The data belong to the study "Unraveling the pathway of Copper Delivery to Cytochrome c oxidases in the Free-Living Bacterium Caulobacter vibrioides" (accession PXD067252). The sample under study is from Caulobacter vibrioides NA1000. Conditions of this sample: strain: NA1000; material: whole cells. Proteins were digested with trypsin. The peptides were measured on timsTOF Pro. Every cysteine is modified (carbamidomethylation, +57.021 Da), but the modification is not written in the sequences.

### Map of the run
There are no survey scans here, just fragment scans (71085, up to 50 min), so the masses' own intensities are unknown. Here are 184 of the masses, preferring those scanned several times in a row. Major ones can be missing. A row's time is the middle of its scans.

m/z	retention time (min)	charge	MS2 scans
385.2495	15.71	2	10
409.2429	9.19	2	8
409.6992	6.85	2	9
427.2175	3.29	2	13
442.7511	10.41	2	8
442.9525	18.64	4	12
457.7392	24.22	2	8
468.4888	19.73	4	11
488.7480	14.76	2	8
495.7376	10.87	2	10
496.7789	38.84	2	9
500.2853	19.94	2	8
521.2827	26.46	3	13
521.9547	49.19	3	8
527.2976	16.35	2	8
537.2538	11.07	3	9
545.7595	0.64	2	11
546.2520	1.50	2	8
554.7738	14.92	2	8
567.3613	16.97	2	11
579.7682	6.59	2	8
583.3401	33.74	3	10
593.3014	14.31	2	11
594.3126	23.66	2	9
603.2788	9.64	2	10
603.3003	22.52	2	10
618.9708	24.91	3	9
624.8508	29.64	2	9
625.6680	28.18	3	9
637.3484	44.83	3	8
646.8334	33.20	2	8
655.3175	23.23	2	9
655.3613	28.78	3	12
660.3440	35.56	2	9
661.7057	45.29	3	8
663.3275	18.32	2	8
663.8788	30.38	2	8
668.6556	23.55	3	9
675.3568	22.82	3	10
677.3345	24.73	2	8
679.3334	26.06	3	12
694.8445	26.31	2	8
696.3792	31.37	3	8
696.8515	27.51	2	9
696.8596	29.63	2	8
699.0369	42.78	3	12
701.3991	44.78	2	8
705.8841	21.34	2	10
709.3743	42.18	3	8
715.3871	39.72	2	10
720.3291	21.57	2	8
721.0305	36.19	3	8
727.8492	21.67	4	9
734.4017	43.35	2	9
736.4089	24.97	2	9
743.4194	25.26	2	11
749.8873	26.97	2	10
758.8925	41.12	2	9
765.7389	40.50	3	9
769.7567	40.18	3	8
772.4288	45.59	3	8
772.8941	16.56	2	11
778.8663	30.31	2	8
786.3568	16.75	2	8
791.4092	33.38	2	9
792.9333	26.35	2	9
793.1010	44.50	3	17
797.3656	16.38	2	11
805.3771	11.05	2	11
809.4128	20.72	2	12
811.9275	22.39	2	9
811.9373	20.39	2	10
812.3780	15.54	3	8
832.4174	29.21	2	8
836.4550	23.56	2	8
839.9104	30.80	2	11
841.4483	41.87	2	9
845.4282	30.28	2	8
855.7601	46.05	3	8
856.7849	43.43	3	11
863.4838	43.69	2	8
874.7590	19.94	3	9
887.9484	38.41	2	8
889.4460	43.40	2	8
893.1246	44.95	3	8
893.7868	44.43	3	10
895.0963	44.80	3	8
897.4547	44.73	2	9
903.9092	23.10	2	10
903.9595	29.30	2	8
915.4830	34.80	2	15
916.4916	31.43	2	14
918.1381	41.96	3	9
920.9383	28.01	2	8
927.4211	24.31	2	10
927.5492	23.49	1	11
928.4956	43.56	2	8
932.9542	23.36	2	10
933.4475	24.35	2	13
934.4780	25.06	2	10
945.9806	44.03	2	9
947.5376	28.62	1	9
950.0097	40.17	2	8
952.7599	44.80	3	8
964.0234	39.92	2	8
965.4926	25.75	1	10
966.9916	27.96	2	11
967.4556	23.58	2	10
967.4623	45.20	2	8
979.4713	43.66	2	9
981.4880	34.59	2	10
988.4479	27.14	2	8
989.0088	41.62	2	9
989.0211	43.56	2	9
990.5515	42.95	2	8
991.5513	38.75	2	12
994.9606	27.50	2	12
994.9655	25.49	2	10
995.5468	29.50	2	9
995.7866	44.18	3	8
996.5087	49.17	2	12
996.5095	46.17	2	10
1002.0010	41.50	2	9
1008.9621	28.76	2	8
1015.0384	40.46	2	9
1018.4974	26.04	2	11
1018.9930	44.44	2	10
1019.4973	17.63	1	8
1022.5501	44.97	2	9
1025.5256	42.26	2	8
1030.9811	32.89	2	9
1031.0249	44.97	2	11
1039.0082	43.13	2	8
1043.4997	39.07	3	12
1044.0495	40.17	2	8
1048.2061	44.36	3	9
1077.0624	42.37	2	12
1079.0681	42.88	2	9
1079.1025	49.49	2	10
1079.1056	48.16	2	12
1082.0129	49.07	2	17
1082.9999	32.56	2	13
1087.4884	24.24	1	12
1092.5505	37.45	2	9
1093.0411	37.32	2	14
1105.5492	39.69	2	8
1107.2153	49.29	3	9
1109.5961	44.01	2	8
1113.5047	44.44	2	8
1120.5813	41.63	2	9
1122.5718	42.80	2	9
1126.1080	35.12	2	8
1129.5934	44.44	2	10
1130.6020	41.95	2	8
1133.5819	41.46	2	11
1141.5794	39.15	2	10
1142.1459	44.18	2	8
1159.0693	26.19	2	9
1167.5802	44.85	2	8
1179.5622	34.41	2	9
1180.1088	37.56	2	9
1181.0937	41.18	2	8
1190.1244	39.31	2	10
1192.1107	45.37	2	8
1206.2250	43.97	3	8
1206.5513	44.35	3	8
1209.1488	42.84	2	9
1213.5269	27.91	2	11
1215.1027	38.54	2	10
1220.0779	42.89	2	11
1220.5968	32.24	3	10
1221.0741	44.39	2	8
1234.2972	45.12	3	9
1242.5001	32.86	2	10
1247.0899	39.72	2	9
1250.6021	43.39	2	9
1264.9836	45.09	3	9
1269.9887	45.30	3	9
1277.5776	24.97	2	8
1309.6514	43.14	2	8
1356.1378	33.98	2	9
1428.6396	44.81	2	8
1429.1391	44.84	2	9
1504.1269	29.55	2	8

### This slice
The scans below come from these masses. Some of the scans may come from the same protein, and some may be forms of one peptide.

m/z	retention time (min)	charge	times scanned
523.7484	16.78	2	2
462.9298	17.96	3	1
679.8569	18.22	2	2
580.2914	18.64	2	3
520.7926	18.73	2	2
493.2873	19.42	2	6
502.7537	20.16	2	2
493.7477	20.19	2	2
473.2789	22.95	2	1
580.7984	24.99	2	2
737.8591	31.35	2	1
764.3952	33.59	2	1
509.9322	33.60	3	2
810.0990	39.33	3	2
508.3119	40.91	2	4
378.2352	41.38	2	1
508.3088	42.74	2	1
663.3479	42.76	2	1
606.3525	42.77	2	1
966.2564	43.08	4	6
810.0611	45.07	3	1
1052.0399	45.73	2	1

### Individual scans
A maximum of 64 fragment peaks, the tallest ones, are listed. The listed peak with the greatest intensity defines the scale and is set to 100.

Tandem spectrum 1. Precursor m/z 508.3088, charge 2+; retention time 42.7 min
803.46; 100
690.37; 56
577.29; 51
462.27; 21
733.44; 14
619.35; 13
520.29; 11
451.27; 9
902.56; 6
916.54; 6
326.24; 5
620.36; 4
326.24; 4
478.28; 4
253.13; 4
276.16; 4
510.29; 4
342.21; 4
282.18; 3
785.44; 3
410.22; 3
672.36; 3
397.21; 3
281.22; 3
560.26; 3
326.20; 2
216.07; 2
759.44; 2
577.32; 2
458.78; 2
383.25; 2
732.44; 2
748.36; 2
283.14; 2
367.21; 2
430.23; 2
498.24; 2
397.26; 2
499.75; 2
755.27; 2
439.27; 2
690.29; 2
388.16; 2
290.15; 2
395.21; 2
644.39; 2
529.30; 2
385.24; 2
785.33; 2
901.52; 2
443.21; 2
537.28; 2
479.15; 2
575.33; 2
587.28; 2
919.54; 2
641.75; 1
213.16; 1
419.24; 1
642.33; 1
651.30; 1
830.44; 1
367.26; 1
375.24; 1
Peptide: VILLDSVTR (confidence 99%)
Source protein: Transcription termination factor Rho (rho, A0A0H3CG88)
Fragment annotation: 803.46 -> y7, 690.37 -> y6, 577.29 -> y5, 462.27 -> y4, 916.54 -> y8, 326.24 -> b3, 276.16 -> y2, 785.44 -> y7-H2O, 672.36 -> y6-H2O, 560.26 -> y5-NH3, 458.78 -> y8++, 213.16 -> b2, 375.24 -> y3

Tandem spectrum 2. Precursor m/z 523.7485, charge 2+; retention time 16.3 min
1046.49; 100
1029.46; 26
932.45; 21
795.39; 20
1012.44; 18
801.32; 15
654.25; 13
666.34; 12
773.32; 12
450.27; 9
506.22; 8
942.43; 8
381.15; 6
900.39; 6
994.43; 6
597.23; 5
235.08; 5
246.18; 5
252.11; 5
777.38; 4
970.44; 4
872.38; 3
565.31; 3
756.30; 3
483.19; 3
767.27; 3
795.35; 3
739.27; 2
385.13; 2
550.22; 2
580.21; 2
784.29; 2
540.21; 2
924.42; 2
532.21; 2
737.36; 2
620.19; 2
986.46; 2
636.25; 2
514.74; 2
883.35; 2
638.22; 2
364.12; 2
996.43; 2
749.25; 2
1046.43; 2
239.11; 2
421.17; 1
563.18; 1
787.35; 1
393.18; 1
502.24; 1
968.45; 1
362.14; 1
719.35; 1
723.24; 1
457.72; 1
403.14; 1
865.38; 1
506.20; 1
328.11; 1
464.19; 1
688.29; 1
Peptide: NHETDGFVK (confidence 99%)
Source protein: Dihydrolipoyl dehydrogenase (CCNA_00346, A0A0H3C3C8)
Fragment annotation: 1046.49 -> precursor, 932.45 -> y8, 795.39 -> y7, 801.32 -> b7, 654.25 -> b6, 666.34 -> y6, 773.32 -> a7, 450.27 -> y4, 381.15 -> b3, 900.39 -> b8, 597.23 -> b5, 235.08 -> b2-NH3, 246.18 -> y2, 252.11 -> b2, 777.38 -> y7-H2O, 565.31 -> y5, 580.21 -> b5-NH3, 784.29 -> b7-NH3, 636.25 -> b6-H2O, 514.74 -> precursor-H2O++, 883.35 -> b8-NH3, 364.12 -> b3-NH3, 457.72 -> y8-H2O++, 464.19 -> b4-H2O

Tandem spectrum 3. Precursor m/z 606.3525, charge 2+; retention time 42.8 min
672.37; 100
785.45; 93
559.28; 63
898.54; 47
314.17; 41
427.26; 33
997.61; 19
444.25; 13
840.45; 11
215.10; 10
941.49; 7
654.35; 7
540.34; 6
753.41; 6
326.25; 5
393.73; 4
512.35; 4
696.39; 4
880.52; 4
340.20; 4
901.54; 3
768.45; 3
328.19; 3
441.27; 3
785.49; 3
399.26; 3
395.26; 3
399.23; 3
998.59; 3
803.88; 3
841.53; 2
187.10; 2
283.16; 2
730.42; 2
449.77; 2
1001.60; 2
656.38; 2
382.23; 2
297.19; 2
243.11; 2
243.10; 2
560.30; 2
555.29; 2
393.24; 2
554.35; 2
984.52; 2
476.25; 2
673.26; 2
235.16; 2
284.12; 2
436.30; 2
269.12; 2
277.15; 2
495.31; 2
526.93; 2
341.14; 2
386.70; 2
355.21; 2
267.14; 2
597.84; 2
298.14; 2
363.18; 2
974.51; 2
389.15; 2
Peptide: DVVILLDSVT[-18.0106]R (confidence 70%); alternatively DVVILLDS[-18.0106]VTR (confidence 15%)
Same sequence; the site is what is uncertain.
Source protein: Transcription termination factor Rho (rho, A0A0H3CG88)
Fragment annotation, assuming the first: 672.37 -> y6, 785.45 -> y7, 559.28 -> y5, 898.54 -> y8, 314.17 -> b3, 427.26 -> b4, 997.61 -> y9, 444.25 -> y4, 215.10 -> b2, 540.34 -> b5, 326.25 -> VIL internal, 340.20 -> y3-NH3, 768.45 -> b7, 399.26 -> a4, 449.77 -> y8++, 597.84 -> precursor-NH3++

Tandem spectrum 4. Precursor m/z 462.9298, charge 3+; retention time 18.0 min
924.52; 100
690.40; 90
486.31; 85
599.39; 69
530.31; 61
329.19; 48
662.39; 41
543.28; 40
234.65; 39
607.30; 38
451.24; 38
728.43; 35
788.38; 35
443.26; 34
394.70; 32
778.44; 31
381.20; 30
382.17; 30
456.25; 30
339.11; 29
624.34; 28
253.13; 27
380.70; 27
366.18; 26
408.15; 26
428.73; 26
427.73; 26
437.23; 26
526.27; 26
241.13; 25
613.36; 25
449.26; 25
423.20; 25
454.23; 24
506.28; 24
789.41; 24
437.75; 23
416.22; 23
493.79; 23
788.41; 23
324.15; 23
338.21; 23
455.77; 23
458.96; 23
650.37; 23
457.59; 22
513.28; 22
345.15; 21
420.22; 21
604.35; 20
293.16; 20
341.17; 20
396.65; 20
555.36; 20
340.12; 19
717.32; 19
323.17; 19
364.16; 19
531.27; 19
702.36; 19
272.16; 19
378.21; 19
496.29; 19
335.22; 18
Peptide: SGTRKEELITPR (confidence 90%)
Source protein: Transcription termination factor Rho (rho, A0A0H3CG88)
Fragment annotation: 486.31 -> y4, 599.39 -> y5, 530.31 -> b5, 234.65 -> y4-H2O++, 451.24 -> b8++, 728.43 -> y6, 788.38 -> b7, 394.70 -> b7++, 613.36 -> y10-NH3++, 650.37 -> y11++, 513.28 -> b5-NH3

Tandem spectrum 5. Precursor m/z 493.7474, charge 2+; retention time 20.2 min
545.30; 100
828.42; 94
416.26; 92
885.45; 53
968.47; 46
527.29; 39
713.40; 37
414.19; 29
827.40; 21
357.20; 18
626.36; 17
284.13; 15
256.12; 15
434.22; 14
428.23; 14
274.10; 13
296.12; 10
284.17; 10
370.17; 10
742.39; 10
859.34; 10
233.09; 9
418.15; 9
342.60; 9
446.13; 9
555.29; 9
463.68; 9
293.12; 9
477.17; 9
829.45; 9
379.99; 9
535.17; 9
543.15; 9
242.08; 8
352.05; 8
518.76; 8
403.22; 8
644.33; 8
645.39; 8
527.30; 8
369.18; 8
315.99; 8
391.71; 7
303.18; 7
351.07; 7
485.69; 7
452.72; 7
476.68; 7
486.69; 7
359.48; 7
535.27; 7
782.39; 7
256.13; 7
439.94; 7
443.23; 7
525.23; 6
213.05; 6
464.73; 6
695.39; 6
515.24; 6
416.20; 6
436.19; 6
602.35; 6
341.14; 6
Peptide: TGDSVE[-18.0106]GAIR (confidence 60%); alternatively TGDS[-18.0106]VEGAIR (confidence 15%)
Same sequence; the site is what is uncertain.
Source protein: Transcription termination factor Rho (rho, A0A0H3CG88), if the peptide is right
Fragment annotation, assuming the first: 828.42 -> y8, 416.26 -> y4, 885.45 -> y9, 527.29 -> y5, 713.40 -> y7, 357.20 -> y7++, 626.36 -> y6, 434.22 -> y9-H2O++, 274.10 -> b3, 443.23 -> y9++, 695.39 -> y7-H2O

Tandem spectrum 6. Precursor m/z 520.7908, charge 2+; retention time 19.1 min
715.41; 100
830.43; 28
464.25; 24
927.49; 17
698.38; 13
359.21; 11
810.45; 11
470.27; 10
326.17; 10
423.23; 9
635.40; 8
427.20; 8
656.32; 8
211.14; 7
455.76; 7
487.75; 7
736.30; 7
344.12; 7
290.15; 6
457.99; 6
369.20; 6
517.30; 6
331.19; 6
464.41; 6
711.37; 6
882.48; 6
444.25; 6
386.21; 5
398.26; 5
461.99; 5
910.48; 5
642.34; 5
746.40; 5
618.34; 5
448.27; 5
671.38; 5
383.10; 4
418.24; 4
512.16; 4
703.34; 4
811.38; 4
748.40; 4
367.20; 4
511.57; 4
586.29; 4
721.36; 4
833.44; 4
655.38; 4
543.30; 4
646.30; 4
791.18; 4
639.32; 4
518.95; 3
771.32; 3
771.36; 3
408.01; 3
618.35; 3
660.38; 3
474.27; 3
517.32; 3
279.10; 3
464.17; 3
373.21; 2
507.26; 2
Peptide: LPDPTVKDR (confidence 99%)
Source protein: Transcription termination factor Rho (rho, A0A0H3CG88)
Fragment annotation: 715.41 -> y6, 830.43 -> y7, 464.25 -> y8++, 927.49 -> y8, 698.38 -> y6-NH3, 326.17 -> b3, 211.14 -> b2, 290.15 -> y2, 444.25 -> TVKD internal, 910.48 -> y8-NH3, 418.24 -> y3, 618.35 -> y5

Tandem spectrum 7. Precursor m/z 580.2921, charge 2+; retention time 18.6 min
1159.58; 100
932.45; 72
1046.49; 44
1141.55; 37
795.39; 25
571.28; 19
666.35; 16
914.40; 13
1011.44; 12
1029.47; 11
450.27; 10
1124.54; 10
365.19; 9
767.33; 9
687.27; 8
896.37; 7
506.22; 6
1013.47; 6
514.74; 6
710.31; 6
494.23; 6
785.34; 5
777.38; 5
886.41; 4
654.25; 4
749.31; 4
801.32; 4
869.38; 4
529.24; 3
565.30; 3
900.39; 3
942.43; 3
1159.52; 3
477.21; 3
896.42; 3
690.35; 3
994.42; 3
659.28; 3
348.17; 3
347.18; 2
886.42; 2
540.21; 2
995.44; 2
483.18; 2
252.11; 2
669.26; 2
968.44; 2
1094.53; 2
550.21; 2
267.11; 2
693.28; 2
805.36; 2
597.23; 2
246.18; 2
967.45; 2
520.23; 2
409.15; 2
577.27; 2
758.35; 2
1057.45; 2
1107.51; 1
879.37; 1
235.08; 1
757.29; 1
Relative to scan 2, the neutral mass is about 113.09 Da heavier. The peaks in common include scan 2's y2, y4, y5, y6, y7 and y8. Shifted by that mass: scan 2's b2 to 365.19 (b3 here), b3 to 494.23 (b4 here), b5 to 710.31 (b6 here), b6 to 767.33 (b7 here), b7 to 914.40 (b8 here).
Peptide: INHETDGFVK (confidence 99%)
Source protein: Dihydrolipoyl dehydrogenase (CCNA_00346, A0A0H3C3C8)
Fragment annotation: 1159.58 -> precursor, 932.45 -> y8, 1046.49 -> y9, 795.39 -> y7, 571.28 -> precursor-H2O++, 666.35 -> y6, 914.40 -> b8, 1029.47 -> y9-NH3, 450.27 -> y4, 365.19 -> b3, 767.33 -> b7, 1013.47 -> b9, 710.31 -> b6, 494.23 -> b4, 777.38 -> y7-H2O, 886.41 -> a8, 565.30 -> y5, 477.21 -> b4-NH3, 348.17 -> b3-NH3, 347.18 -> b3-H2O, 483.18 -> HETD internal, 252.11 -> NH internal, 267.11 -> HE internal, 693.28 -> b6-NH3, 246.18 -> y2

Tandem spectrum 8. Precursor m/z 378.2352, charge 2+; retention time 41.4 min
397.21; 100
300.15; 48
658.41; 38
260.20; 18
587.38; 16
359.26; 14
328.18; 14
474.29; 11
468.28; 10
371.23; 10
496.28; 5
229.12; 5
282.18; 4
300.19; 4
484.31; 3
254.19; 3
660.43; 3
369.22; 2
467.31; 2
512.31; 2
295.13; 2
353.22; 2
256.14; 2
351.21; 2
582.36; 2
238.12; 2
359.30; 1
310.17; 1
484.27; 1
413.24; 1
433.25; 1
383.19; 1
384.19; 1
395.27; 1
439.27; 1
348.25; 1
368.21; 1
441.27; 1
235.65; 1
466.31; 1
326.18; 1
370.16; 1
Peptide: PAIDVLK (confidence 99%)
Source protein: Transcription termination factor Rho (rho, A0A0H3CG88)
Fragment annotation: 397.21 -> b4, 300.15 -> AID internal, 658.41 -> y6, 260.20 -> y2, 587.38 -> y5, 359.26 -> y3, 328.18 -> IDV internal, 474.29 -> y4, 468.28 -> a5, 496.28 -> b5, 229.12 -> ID internal, 282.18 -> b3, 254.19 -> a3

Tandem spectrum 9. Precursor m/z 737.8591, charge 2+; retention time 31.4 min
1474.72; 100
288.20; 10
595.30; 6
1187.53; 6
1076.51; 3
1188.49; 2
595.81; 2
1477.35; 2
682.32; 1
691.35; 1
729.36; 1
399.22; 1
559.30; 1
Peptide: GEVIASTFDEPAT[-18.0106]R (confidence 10%); alternatively GEVIAST[-18.0106]FDEPATR (confidence 10%); alternatively GEVIAS[-18.0106]TFDEPATR (confidence 10%)
Same sequence; the site is what is uncertain.
Source protein: Transcription termination factor Rho (rho, A0A0H3CG88), if the peptide is right
Fragment annotation, assuming the first: 1474.72 -> precursor, 595.30 -> y11++, 1076.51 -> y10, 729.36 -> precursor-NH3++, 399.22 -> b4

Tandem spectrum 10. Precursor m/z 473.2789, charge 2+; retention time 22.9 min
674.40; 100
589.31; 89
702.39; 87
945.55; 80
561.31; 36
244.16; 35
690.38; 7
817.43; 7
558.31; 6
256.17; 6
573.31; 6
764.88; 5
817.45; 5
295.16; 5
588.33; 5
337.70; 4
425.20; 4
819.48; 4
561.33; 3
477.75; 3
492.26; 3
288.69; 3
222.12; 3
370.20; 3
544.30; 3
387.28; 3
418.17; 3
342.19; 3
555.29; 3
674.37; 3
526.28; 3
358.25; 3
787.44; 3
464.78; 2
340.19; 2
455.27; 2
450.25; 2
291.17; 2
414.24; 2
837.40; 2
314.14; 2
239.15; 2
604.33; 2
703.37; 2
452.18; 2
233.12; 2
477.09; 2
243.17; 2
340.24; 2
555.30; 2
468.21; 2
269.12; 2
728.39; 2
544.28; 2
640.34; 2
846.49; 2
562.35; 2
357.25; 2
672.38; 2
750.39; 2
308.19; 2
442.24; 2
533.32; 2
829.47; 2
Peptide: VREGFLPK (confidence 99%)
Source protein: DUF1232 domain-containing protein (CCNA_00122, A0A0H3C3T9)
Fragment annotation: 674.40 -> a6, 589.31 -> b5, 702.39 -> b6, 945.55 -> precursor, 561.31 -> a5, 244.16 -> y2, 690.38 -> y6, 256.17 -> b2, 295.16 -> b5++, 561.33 -> y5, 464.78 -> precursor-NH3++, 414.24 -> a4, 239.15 -> b2-NH3, 846.49 -> y7, 357.25 -> y3, 672.38 -> y6-H2O, 442.24 -> b4, 829.47 -> y7-NH3

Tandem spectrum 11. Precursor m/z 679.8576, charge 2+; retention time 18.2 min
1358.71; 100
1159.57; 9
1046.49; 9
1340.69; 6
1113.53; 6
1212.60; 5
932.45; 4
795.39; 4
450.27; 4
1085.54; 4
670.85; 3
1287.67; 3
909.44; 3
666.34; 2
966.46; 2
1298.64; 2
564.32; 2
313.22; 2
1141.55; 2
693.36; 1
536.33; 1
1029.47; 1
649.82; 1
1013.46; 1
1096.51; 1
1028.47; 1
Relative to scan 7, the neutral mass is about 199.13 Da heavier. Shared peaks include scan 7's y4, y6, y7, y8 and y9. Shifted by that mass: that scan's b3 to 564.32 (b5 here), b4 to 693.36 (b6 here), b6 to 909.44 (b8 here), b7 to 966.46 (b9 here), b8 to 1113.53 (b10 here).
Peptide: AKINHETDGFVK (confidence 99%)
Source protein: Dihydrolipoyl dehydrogenase (CCNA_00346, A0A0H3C3C8)
Fragment annotation: 1358.71 -> precursor, 1159.57 -> y10, 1046.49 -> y9, 1113.53 -> b10, 1212.60 -> b11, 932.45 -> y8, 795.39 -> y7, 450.27 -> y4, 1085.54 -> a10, 670.85 -> precursor-H2O++, 1287.67 -> y11, 909.44 -> b8, 666.34 -> y6, 966.46 -> b9, 564.32 -> b5, 313.22 -> b3, 693.36 -> b6, 536.33 -> a5, 1029.47 -> y9-NH3

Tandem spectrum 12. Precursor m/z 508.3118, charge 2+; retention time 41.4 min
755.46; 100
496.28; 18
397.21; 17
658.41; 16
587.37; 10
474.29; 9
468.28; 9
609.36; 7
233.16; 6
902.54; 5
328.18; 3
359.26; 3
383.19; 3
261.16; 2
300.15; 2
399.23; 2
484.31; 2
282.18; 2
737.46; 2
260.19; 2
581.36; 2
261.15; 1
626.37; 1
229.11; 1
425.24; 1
Against scan 8, the neutral mass is about 260.15 Da heavier. The peaks in common include that scan's y2, y3, y4, y5 and y6.
Peptide: IFPAIDVLK (confidence 99%)
Source protein: Transcription termination factor Rho (rho, A0A0H3CG88)
Fragment annotation: 755.46 -> y7, 496.28 -> PAIDV internal, 397.21 -> PAID internal, 658.41 -> y6, 587.37 -> y5, 474.29 -> y4, 609.36 -> PAIDVL internal, 233.16 -> a2, 902.54 -> y8, 328.18 -> IDV internal, 359.26 -> y3, 261.16 -> b2, 300.15 -> AID internal, 282.18 -> PAI internal, 737.46 -> y7-H2O, 260.19 -> y2

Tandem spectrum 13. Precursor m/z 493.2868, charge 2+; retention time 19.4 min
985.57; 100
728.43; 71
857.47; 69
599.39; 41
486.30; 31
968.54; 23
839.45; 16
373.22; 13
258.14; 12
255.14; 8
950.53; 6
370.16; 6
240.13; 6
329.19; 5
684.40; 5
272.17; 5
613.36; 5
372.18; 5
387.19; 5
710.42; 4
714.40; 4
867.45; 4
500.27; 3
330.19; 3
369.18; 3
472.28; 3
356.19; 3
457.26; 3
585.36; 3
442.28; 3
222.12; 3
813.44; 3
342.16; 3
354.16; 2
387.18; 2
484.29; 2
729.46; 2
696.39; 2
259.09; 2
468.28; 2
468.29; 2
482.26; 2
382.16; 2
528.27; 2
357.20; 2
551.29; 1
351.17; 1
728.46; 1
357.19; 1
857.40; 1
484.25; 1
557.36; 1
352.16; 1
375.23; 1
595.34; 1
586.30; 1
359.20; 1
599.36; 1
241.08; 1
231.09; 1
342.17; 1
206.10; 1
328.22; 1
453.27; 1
Against scan 4, the neutral mass is about 401.21 Da lighter. The peaks in common include that scan's y4, y5 and y6.
Peptide: KEELITPR (confidence 99%)
Source protein: Transcription termination factor Rho (rho, A0A0H3CG88)
Fragment annotation: 985.57 -> precursor, 728.43 -> y6, 857.47 -> y7, 599.39 -> y5, 486.30 -> y4, 839.45 -> y7-H2O, 373.22 -> y3, 258.14 -> b2, 255.14 -> y2-NH3, 370.16 -> b3-NH3, 240.13 -> b2-H2O, 272.17 -> y2, 613.36 -> b5, 372.18 -> EEL internal, 387.19 -> b3, 710.42 -> y6-H2O, 714.40 -> b6, 500.27 -> b4, 369.18 -> b3-H2O, 472.28 -> a4, 356.19 -> y3-NH3, 457.26 -> ELIT internal, 585.36 -> a5, 354.16 -> EEL-H2O internal, 484.29 -> precursor-H2O++, 696.39 -> b6-H2O, 259.09 -> EE internal, 468.29 -> y4-H2O, 482.26 -> b4-H2O, 595.34 -> b5-H2O, 241.08 -> EE-H2O internal, 328.22 -> LIT internal

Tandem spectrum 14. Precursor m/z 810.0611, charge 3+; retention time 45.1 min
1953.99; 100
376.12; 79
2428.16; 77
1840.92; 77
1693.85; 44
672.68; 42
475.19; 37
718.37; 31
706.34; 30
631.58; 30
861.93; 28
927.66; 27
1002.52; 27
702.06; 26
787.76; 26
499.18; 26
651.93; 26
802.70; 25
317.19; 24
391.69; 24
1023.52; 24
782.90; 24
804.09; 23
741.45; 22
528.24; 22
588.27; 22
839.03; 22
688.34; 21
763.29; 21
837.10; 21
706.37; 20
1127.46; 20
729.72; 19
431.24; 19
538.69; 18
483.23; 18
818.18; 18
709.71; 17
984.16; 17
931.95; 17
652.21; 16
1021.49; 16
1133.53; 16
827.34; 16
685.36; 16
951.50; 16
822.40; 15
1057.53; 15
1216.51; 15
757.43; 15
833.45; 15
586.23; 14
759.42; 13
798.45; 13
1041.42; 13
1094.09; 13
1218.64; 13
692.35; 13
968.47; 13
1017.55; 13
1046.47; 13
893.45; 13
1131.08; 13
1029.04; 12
Peptide: MDEVIFEEFKGTGNSEIVLDR (confidence 90%)
Source protein: Transcription termination factor Rho (rho, A0A0H3CG88)
Fragment annotation: 1953.99 -> y17, 376.12 -> b3, 2428.16 -> precursor, 1840.92 -> y16, 1693.85 -> y15, 475.19 -> b4, 718.37 -> y13++, 1002.52 -> y9, 782.90 -> y14++, 588.27 -> b5

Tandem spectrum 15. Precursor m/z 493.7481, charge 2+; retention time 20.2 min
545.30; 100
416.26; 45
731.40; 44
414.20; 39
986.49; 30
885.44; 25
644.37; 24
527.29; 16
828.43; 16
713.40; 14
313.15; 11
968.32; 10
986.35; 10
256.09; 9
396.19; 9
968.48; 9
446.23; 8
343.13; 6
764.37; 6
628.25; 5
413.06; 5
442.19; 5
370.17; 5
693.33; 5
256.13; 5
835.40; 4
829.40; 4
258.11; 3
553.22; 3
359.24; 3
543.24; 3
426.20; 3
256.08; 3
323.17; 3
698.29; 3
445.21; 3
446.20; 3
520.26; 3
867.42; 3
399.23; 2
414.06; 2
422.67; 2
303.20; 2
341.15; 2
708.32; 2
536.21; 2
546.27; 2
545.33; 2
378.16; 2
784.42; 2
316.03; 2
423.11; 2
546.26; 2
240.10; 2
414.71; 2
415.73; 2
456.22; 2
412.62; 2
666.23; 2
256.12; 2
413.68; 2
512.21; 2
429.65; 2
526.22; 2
Peptide: TGD[-18.0106]SVEGAIR (confidence 75%); alternatively TGDS[-18.0106]VEGAIR (confidence 10%)
Same sequence; the site is what is uncertain.
Source protein: Transcription termination factor Rho (rho, A0A0H3CG88)
Fragment annotation, assuming the first: 545.30 -> y5, 416.26 -> y4, 731.40 -> y7, 414.20 -> a5, 986.49 -> precursor, 885.44 -> y9, 644.37 -> y6, 527.29 -> y5-H2O, 828.43 -> y8, 713.40 -> y7-H2O, 256.09 -> b3, 343.13 -> b4, 628.25 -> b7, 442.19 -> b5, 258.11 -> EGA internal, 553.22 -> b6-H2O, 359.24 -> y3, 867.42 -> y9-H2O, 399.23 -> y4-NH3, 341.15 -> GD[-18.0106]SV internal, 240.10 -> EGA-H2O internal, 414.71 -> y8++

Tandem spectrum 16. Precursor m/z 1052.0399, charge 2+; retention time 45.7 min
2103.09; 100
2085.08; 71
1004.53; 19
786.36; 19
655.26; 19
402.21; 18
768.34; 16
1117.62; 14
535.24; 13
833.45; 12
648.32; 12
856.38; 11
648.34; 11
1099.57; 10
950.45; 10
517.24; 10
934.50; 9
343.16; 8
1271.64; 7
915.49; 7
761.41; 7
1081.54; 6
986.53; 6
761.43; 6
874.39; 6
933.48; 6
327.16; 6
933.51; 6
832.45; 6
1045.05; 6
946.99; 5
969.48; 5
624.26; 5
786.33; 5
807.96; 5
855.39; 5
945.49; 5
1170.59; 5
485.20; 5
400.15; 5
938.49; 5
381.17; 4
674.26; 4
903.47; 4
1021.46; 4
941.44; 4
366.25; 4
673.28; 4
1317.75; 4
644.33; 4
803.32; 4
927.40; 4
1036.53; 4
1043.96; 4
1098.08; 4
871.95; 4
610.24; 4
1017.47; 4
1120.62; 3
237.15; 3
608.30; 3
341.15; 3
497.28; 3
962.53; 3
Peptide: NVEEGGSLSIIATALIDTGSR (confidence 90%)
Source protein: Transcription termination factor Rho (rho, A0A0H3CG88)
Fragment annotation: 2103.09 -> precursor, 1004.53 -> y10, 786.36 -> b8, 655.26 -> b7-H2O, 402.21 -> y4-H2O, 768.34 -> b8-H2O, 1117.62 -> y11, 535.24 -> y5, 856.38 -> b9-NH3, 648.34 -> y6, 1099.57 -> b11, 517.24 -> y5-H2O, 343.16 -> b3, 1271.64 -> b13, 915.49 -> y9-H2O, 761.41 -> y7, 1081.54 -> b11-H2O, 986.53 -> y10-H2O, 933.51 -> y9, 832.45 -> y8, 855.39 -> b9-H2O, 945.49 -> y19++, 1170.59 -> b12, 673.28 -> b7, 1317.75 -> y13

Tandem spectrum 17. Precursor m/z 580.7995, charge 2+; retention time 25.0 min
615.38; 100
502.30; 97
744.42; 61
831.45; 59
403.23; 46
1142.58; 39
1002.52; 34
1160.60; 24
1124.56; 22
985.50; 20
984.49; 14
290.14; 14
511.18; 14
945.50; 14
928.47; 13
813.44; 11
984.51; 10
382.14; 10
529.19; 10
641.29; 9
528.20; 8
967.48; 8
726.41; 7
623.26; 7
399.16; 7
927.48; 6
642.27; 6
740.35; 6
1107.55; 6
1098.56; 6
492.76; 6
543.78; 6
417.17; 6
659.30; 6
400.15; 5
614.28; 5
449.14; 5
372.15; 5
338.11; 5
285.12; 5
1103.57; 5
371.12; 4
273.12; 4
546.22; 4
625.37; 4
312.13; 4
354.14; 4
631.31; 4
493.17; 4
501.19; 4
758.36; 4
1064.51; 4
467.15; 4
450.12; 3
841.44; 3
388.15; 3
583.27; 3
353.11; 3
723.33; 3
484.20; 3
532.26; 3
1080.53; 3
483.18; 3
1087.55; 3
Peptide: GTGNSEIVLDR (confidence 99%)
Source protein: Transcription termination factor Rho (rho, A0A0H3CG88)
Fragment annotation: 615.38 -> y5, 502.30 -> y4, 744.42 -> y6, 831.45 -> y7, 403.23 -> y3, 1002.52 -> y9, 1160.60 -> precursor, 985.50 -> y9-NH3, 290.14 -> y2, 945.50 -> y8, 928.47 -> y8-NH3, 813.44 -> y7-H2O, 984.51 -> y9-H2O, 529.19 -> b6-NH3, 641.29 -> b7-H2O, 528.20 -> b6-H2O, 726.41 -> y6-H2O, 399.16 -> b5-H2O, 927.48 -> y8-H2O, 642.27 -> b7-NH3, 740.35 -> b8-H2O, 492.76 -> y9-H2O++, 543.78 -> y10-NH3++, 417.17 -> b5, 659.30 -> b7, 400.15 -> b5-NH3, 1103.57 -> y10, 273.12 -> y2-NH3, 546.22 -> b6, 312.13 -> b4-H2O, 631.31 -> a7, 758.36 -> b8, 388.15 -> GNSE internal

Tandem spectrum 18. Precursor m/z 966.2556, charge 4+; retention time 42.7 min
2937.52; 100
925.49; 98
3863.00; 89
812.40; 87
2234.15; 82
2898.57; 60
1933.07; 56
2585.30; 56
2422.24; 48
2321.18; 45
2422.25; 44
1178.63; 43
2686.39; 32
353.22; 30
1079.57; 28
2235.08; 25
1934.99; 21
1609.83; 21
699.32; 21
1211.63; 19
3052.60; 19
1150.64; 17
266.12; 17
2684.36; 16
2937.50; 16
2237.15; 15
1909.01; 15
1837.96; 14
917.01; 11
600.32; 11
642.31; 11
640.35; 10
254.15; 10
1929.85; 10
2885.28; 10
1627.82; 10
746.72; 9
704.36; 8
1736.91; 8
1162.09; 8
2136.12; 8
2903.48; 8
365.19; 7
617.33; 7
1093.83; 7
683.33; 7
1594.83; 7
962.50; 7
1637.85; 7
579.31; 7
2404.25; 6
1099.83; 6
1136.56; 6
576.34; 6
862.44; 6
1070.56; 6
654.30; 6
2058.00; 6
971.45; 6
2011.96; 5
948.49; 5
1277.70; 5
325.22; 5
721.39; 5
Peptide: AGHVNYGIIPGVVYTSPEVATVGKTEDELKAEGVAYK (confidence 90%)
Source protein: Dihydrolipoyl dehydrogenase (CCNA_00346, A0A0H3C3C8)
Fragment annotation: 2937.52 -> y28, 925.49 -> b9, 812.40 -> b8, 2234.15 -> y21, 2585.30 -> y24, 2422.24 -> y23, 2321.18 -> y22, 1178.63 -> b12, 353.22 -> PGVV internal, 1079.57 -> b11, 699.32 -> b7, 1211.63 -> y23++, 1150.64 -> a12, 266.12 -> b3, 2684.36 -> y25, 1909.01 -> y18, 1837.96 -> y17, 642.31 -> b6, 254.15 -> PGV internal, 1736.91 -> y16, 365.19 -> b4, 617.33 -> PGVVYT internal, 1637.85 -> y15, 2404.25 -> y23-H2O, 862.44 -> y24+++, 948.49 -> y36++++, 1277.70 -> b13

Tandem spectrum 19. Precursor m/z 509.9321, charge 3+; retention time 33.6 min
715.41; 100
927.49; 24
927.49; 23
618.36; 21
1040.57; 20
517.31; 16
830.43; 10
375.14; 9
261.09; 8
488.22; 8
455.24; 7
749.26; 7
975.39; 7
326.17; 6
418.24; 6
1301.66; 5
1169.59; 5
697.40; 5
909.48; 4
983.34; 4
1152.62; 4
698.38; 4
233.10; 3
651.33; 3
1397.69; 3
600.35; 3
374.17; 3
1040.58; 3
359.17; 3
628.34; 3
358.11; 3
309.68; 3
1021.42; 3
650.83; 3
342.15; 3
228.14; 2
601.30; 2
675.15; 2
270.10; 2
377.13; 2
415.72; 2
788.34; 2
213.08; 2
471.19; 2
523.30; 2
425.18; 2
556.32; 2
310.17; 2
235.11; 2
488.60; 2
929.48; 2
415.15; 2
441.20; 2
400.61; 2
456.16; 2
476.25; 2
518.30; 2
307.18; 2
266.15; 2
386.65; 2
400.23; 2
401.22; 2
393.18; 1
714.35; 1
Compared with scan 6, this peptide measures about 487.21 Da heavier. Shared peaks include that scan's y3, y5, y6, y7 and y8.
Peptide: LNMELPDPTVKDR (confidence 99%)
Source protein: Transcription termination factor Rho (rho, A0A0H3CG88)
Fragment annotation: 715.41 -> y6, 927.49 -> y8, 618.36 -> y5, 1040.57 -> y9, 517.31 -> y4, 830.43 -> y7, 375.14 -> NME internal, 261.09 -> ME internal, 488.22 -> b4, 455.24 -> y8-H2O++, 326.17 -> LPD internal, 418.24 -> y3, 697.40 -> y6-H2O, 909.48 -> y8-H2O, 698.38 -> y6-NH3, 233.10 -> ME-CO internal, 1397.69 -> y12-NH3, 600.35 -> y5-H2O, 374.17 -> MEL internal, 359.17 -> b3, 309.68 -> y5++, 650.83 -> y11++, 342.15 -> b3-NH3, 228.14 -> b2, 601.30 -> b5, 415.72 -> y7++, 213.08 -> PD internal, 471.19 -> b4-NH3, 400.23 -> y3-H2O, 401.22 -> y3-NH3

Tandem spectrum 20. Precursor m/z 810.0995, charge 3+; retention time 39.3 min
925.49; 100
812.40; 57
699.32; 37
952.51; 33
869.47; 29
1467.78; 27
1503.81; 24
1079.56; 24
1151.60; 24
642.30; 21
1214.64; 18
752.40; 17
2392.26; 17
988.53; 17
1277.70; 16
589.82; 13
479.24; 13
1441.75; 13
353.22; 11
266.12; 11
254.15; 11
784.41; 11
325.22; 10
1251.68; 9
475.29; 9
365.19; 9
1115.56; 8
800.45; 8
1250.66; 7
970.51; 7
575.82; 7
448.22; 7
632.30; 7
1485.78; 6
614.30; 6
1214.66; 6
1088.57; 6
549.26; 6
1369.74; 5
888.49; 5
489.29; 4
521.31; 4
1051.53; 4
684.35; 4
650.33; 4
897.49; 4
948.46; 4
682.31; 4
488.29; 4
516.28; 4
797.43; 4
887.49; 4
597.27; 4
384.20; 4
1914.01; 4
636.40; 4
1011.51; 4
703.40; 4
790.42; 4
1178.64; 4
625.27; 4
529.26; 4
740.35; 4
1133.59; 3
Against scan 18, the neutral mass is about 1433.72 Da lighter. The peaks in common include that scan's b4, b6, b7, b8, b9, b11, b12 and b13. Shifted by that mass: scan 18's y18 to 475.29 (y5 here), y21 to 800.45 (y8 here), y22 to 887.49 (y9 here), y23 to 988.53 (y10 here), y24 to 1151.60 (y11 here).
Peptide: AGHVNYGIIPGVVYTSPEVATVGK (confidence 99%)
Source protein: Dihydrolipoyl dehydrogenase (CCNA_00346, A0A0H3C3C8)
Fragment annotation: 925.49 -> b9, 812.40 -> b8, 699.32 -> b7, 869.47 -> y9-H2O, 1503.81 -> y15, 1079.56 -> b11, 1151.60 -> y11, 642.30 -> b6, 1214.64 -> precursor++, 752.40 -> y15++, 988.53 -> y10, 1277.70 -> b13, 589.82 -> b12++, 479.24 -> b5, 353.22 -> PGVV internal, 266.12 -> b3, 254.15 -> PGV internal, 784.41 -> a8, 475.29 -> y5, 365.19 -> b4, 800.45 -> y8, 1250.66 -> y12, 970.51 -> y10-H2O, 448.22 -> NYGI internal, 1485.78 -> y15-H2O, 614.30 -> a6, 897.49 -> a9, 516.28 -> PGVVY internal, 887.49 -> y9, 703.40 -> y7, 1178.64 -> b12, 625.27 -> b6-NH3, 1133.59 -> y11-H2O

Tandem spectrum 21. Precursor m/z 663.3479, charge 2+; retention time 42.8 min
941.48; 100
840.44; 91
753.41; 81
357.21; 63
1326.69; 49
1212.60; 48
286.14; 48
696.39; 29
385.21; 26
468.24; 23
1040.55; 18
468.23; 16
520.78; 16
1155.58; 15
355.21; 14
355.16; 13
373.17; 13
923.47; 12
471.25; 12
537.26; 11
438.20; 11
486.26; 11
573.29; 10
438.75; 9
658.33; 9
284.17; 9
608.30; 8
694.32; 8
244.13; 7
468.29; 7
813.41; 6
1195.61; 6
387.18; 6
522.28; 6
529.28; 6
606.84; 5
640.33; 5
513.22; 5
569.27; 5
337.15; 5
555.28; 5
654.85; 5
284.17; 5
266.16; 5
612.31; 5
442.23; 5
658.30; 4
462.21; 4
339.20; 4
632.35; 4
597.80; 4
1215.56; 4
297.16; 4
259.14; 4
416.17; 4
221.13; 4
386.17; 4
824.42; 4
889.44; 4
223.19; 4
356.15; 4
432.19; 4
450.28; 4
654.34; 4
Peptide: IGDVTSGPMLAHK (confidence 99%)
Source protein: Dihydrolipoyl dehydrogenase (CCNA_00346, A0A0H3C3C8)
Fragment annotation: 941.48 -> y9, 840.44 -> y8, 753.41 -> y7, 357.21 -> a4, 1212.60 -> y12, 286.14 -> b3, 696.39 -> y6, 385.21 -> b4, 468.24 -> b5-H2O, 1040.55 -> y10, 520.78 -> y10++, 1155.58 -> y11, 355.21 -> y3, 373.17 -> GDVT internal, 923.47 -> y9-H2O, 471.25 -> y9++, 486.26 -> b5, 573.29 -> b6, 468.29 -> y4, 555.28 -> b6-H2O, 284.17 -> y2, 266.16 -> y2-H2O, 597.80 -> y12-H2O++, 654.34 -> precursor-H2O++

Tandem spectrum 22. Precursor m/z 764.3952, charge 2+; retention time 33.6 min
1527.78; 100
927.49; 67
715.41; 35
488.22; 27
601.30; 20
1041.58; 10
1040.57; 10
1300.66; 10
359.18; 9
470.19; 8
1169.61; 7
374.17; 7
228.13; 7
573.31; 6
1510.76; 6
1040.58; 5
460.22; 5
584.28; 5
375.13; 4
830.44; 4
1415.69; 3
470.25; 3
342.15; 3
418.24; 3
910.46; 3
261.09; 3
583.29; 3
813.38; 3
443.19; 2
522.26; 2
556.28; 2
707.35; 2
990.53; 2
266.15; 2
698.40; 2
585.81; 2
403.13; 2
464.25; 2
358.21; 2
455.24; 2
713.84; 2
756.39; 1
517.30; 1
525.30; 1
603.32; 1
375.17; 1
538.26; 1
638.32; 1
Same neutral mass as scan 19, at another charge and at about the same time. The peaks in common include scan 19's b4, b5, y3, y4, y6, y7, y8 and y9.
Peptide: LNMELPDPTVKDR (confidence 99%)
Source protein: Transcription termination factor Rho (rho, A0A0H3CG88)
Fragment annotation: 1527.78 -> precursor, 927.49 -> y8, 715.41 -> y6, 488.22 -> b4, 601.30 -> b5, 1040.57 -> y9, 1300.66 -> y11, 359.18 -> b3, 1169.61 -> y10, 374.17 -> MEL internal, 228.13 -> b2, 573.31 -> a5, 460.22 -> a4, 584.28 -> b5-NH3, 375.13 -> NME internal, 830.44 -> y7, 342.15 -> b3-NH3, 418.24 -> y3, 910.46 -> y8-NH3, 261.09 -> ME internal, 583.29 -> b5-H2O, 813.38 -> b7, 464.25 -> y8++, 358.21 -> y6++, 455.24 -> y8-H2O++, 517.30 -> y4

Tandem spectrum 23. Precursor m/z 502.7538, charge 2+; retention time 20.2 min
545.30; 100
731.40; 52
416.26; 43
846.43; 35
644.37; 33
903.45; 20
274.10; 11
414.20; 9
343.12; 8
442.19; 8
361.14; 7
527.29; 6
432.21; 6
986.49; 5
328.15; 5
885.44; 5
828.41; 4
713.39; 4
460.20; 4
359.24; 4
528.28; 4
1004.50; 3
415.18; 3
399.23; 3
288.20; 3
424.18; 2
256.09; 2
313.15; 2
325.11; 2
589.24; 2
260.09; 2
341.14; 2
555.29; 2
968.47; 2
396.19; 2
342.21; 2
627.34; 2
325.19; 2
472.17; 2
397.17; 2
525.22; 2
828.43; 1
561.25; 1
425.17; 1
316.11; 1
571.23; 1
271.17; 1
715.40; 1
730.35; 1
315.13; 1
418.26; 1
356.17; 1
Peptide: TGDSVEGAIR (confidence 99%)
Source protein: Transcription termination factor Rho (rho, A0A0H3CG88)
Fragment annotation: 545.30 -> y5, 731.40 -> y7, 416.26 -> y4, 846.43 -> y8, 644.37 -> y6, 903.45 -> y9, 274.10 -> b3, 343.12 -> b4-H2O, 442.19 -> b5-H2O, 361.14 -> b4, 527.29 -> y5-H2O, 432.21 -> a5, 885.44 -> y9-H2O, 828.41 -> y8-H2O, 713.39 -> y7-H2O, 460.20 -> b5, 359.24 -> y3, 528.28 -> y5-NH3, 1004.50 -> precursor, 399.23 -> y4-NH3, 288.20 -> y2, 256.09 -> b3-H2O, 589.24 -> b6, 260.09 -> GDS internal, 342.21 -> y3-NH3, 627.34 -> y6-NH3, 561.25 -> a6, 571.23 -> b6-H2O

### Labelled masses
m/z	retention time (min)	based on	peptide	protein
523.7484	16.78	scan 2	NHETDGFVK	Dihydrolipoyl dehydrogenase (A0A0H3C3C8)
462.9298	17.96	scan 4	SGTRKEELITPR	rho
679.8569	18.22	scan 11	AKINHETDGFVK	Dihydrolipoyl dehydrogenase (A0A0H3C3C8)
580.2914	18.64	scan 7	INHETDGFVK	Dihydrolipoyl dehydrogenase (A0A0H3C3C8)
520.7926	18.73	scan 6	LPDPTVKDR	rho
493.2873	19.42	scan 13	KEELITPR	rho
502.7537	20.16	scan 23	TGDSVEGAIR	rho
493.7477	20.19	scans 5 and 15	TGD[-18.0106]SVEGAIR (site uncertain)	rho
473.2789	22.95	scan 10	VREGFLPK	DUF1232 domain-containing protein (A0A0H3C3T9)
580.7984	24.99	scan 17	GTGNSEIVLDR	rho
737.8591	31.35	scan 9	GEVIASTFDEPAT[-18.0106]R (only a guess)	rho, if the peptide is right
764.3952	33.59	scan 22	LNMELPDPTVKDR	rho
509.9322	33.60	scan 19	LNMELPDPTVKDR	rho
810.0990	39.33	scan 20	AGHVNYGIIPGVVYTSPEVATVGK	Dihydrolipoyl dehydrogenase (A0A0H3C3C8)
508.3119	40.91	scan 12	IFPAIDVLK	rho
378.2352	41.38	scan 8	PAIDVLK	rho
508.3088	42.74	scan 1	VILLDSVTR	rho
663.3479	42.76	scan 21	IGDVTSGPMLAHK	Dihydrolipoyl dehydrogenase (A0A0H3C3C8)
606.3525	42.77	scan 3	DVVILLDSVT[-18.0106]R (site uncertain)	rho
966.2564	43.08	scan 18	AGHVNYGIIPGVVYTSPEVATVGKTEDELKAEGVAYK	Dihydrolipoyl dehydrogenase (A0A0H3C3C8)
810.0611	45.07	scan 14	MDEVIFEEFKGTGNSEIVLDR	rho
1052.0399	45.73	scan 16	NVEEGGSLSIIATALIDTGSR	rho

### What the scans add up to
- Scans 1, 3, 4, 6, 8, 12, 13, 14, 15, 16, 17, 19, 22 and 23: 12 peptides of Transcription termination factor Rho (rho, A0A0H3CG88). These scans cover residues 152-161, 204-216, 318-328, 365-406 and 413-433 of its 477 residues. Scans 5 and 9 may belong here too.
- Scans 2, 7, 11, 18, 20 and 21: 6 peptides of Dihydrolipoyl dehydrogenase (CCNA_00346, A0A0H3C3C8). These scans cover residues 311-323, 339-375 and 387-398 of its 466 residues.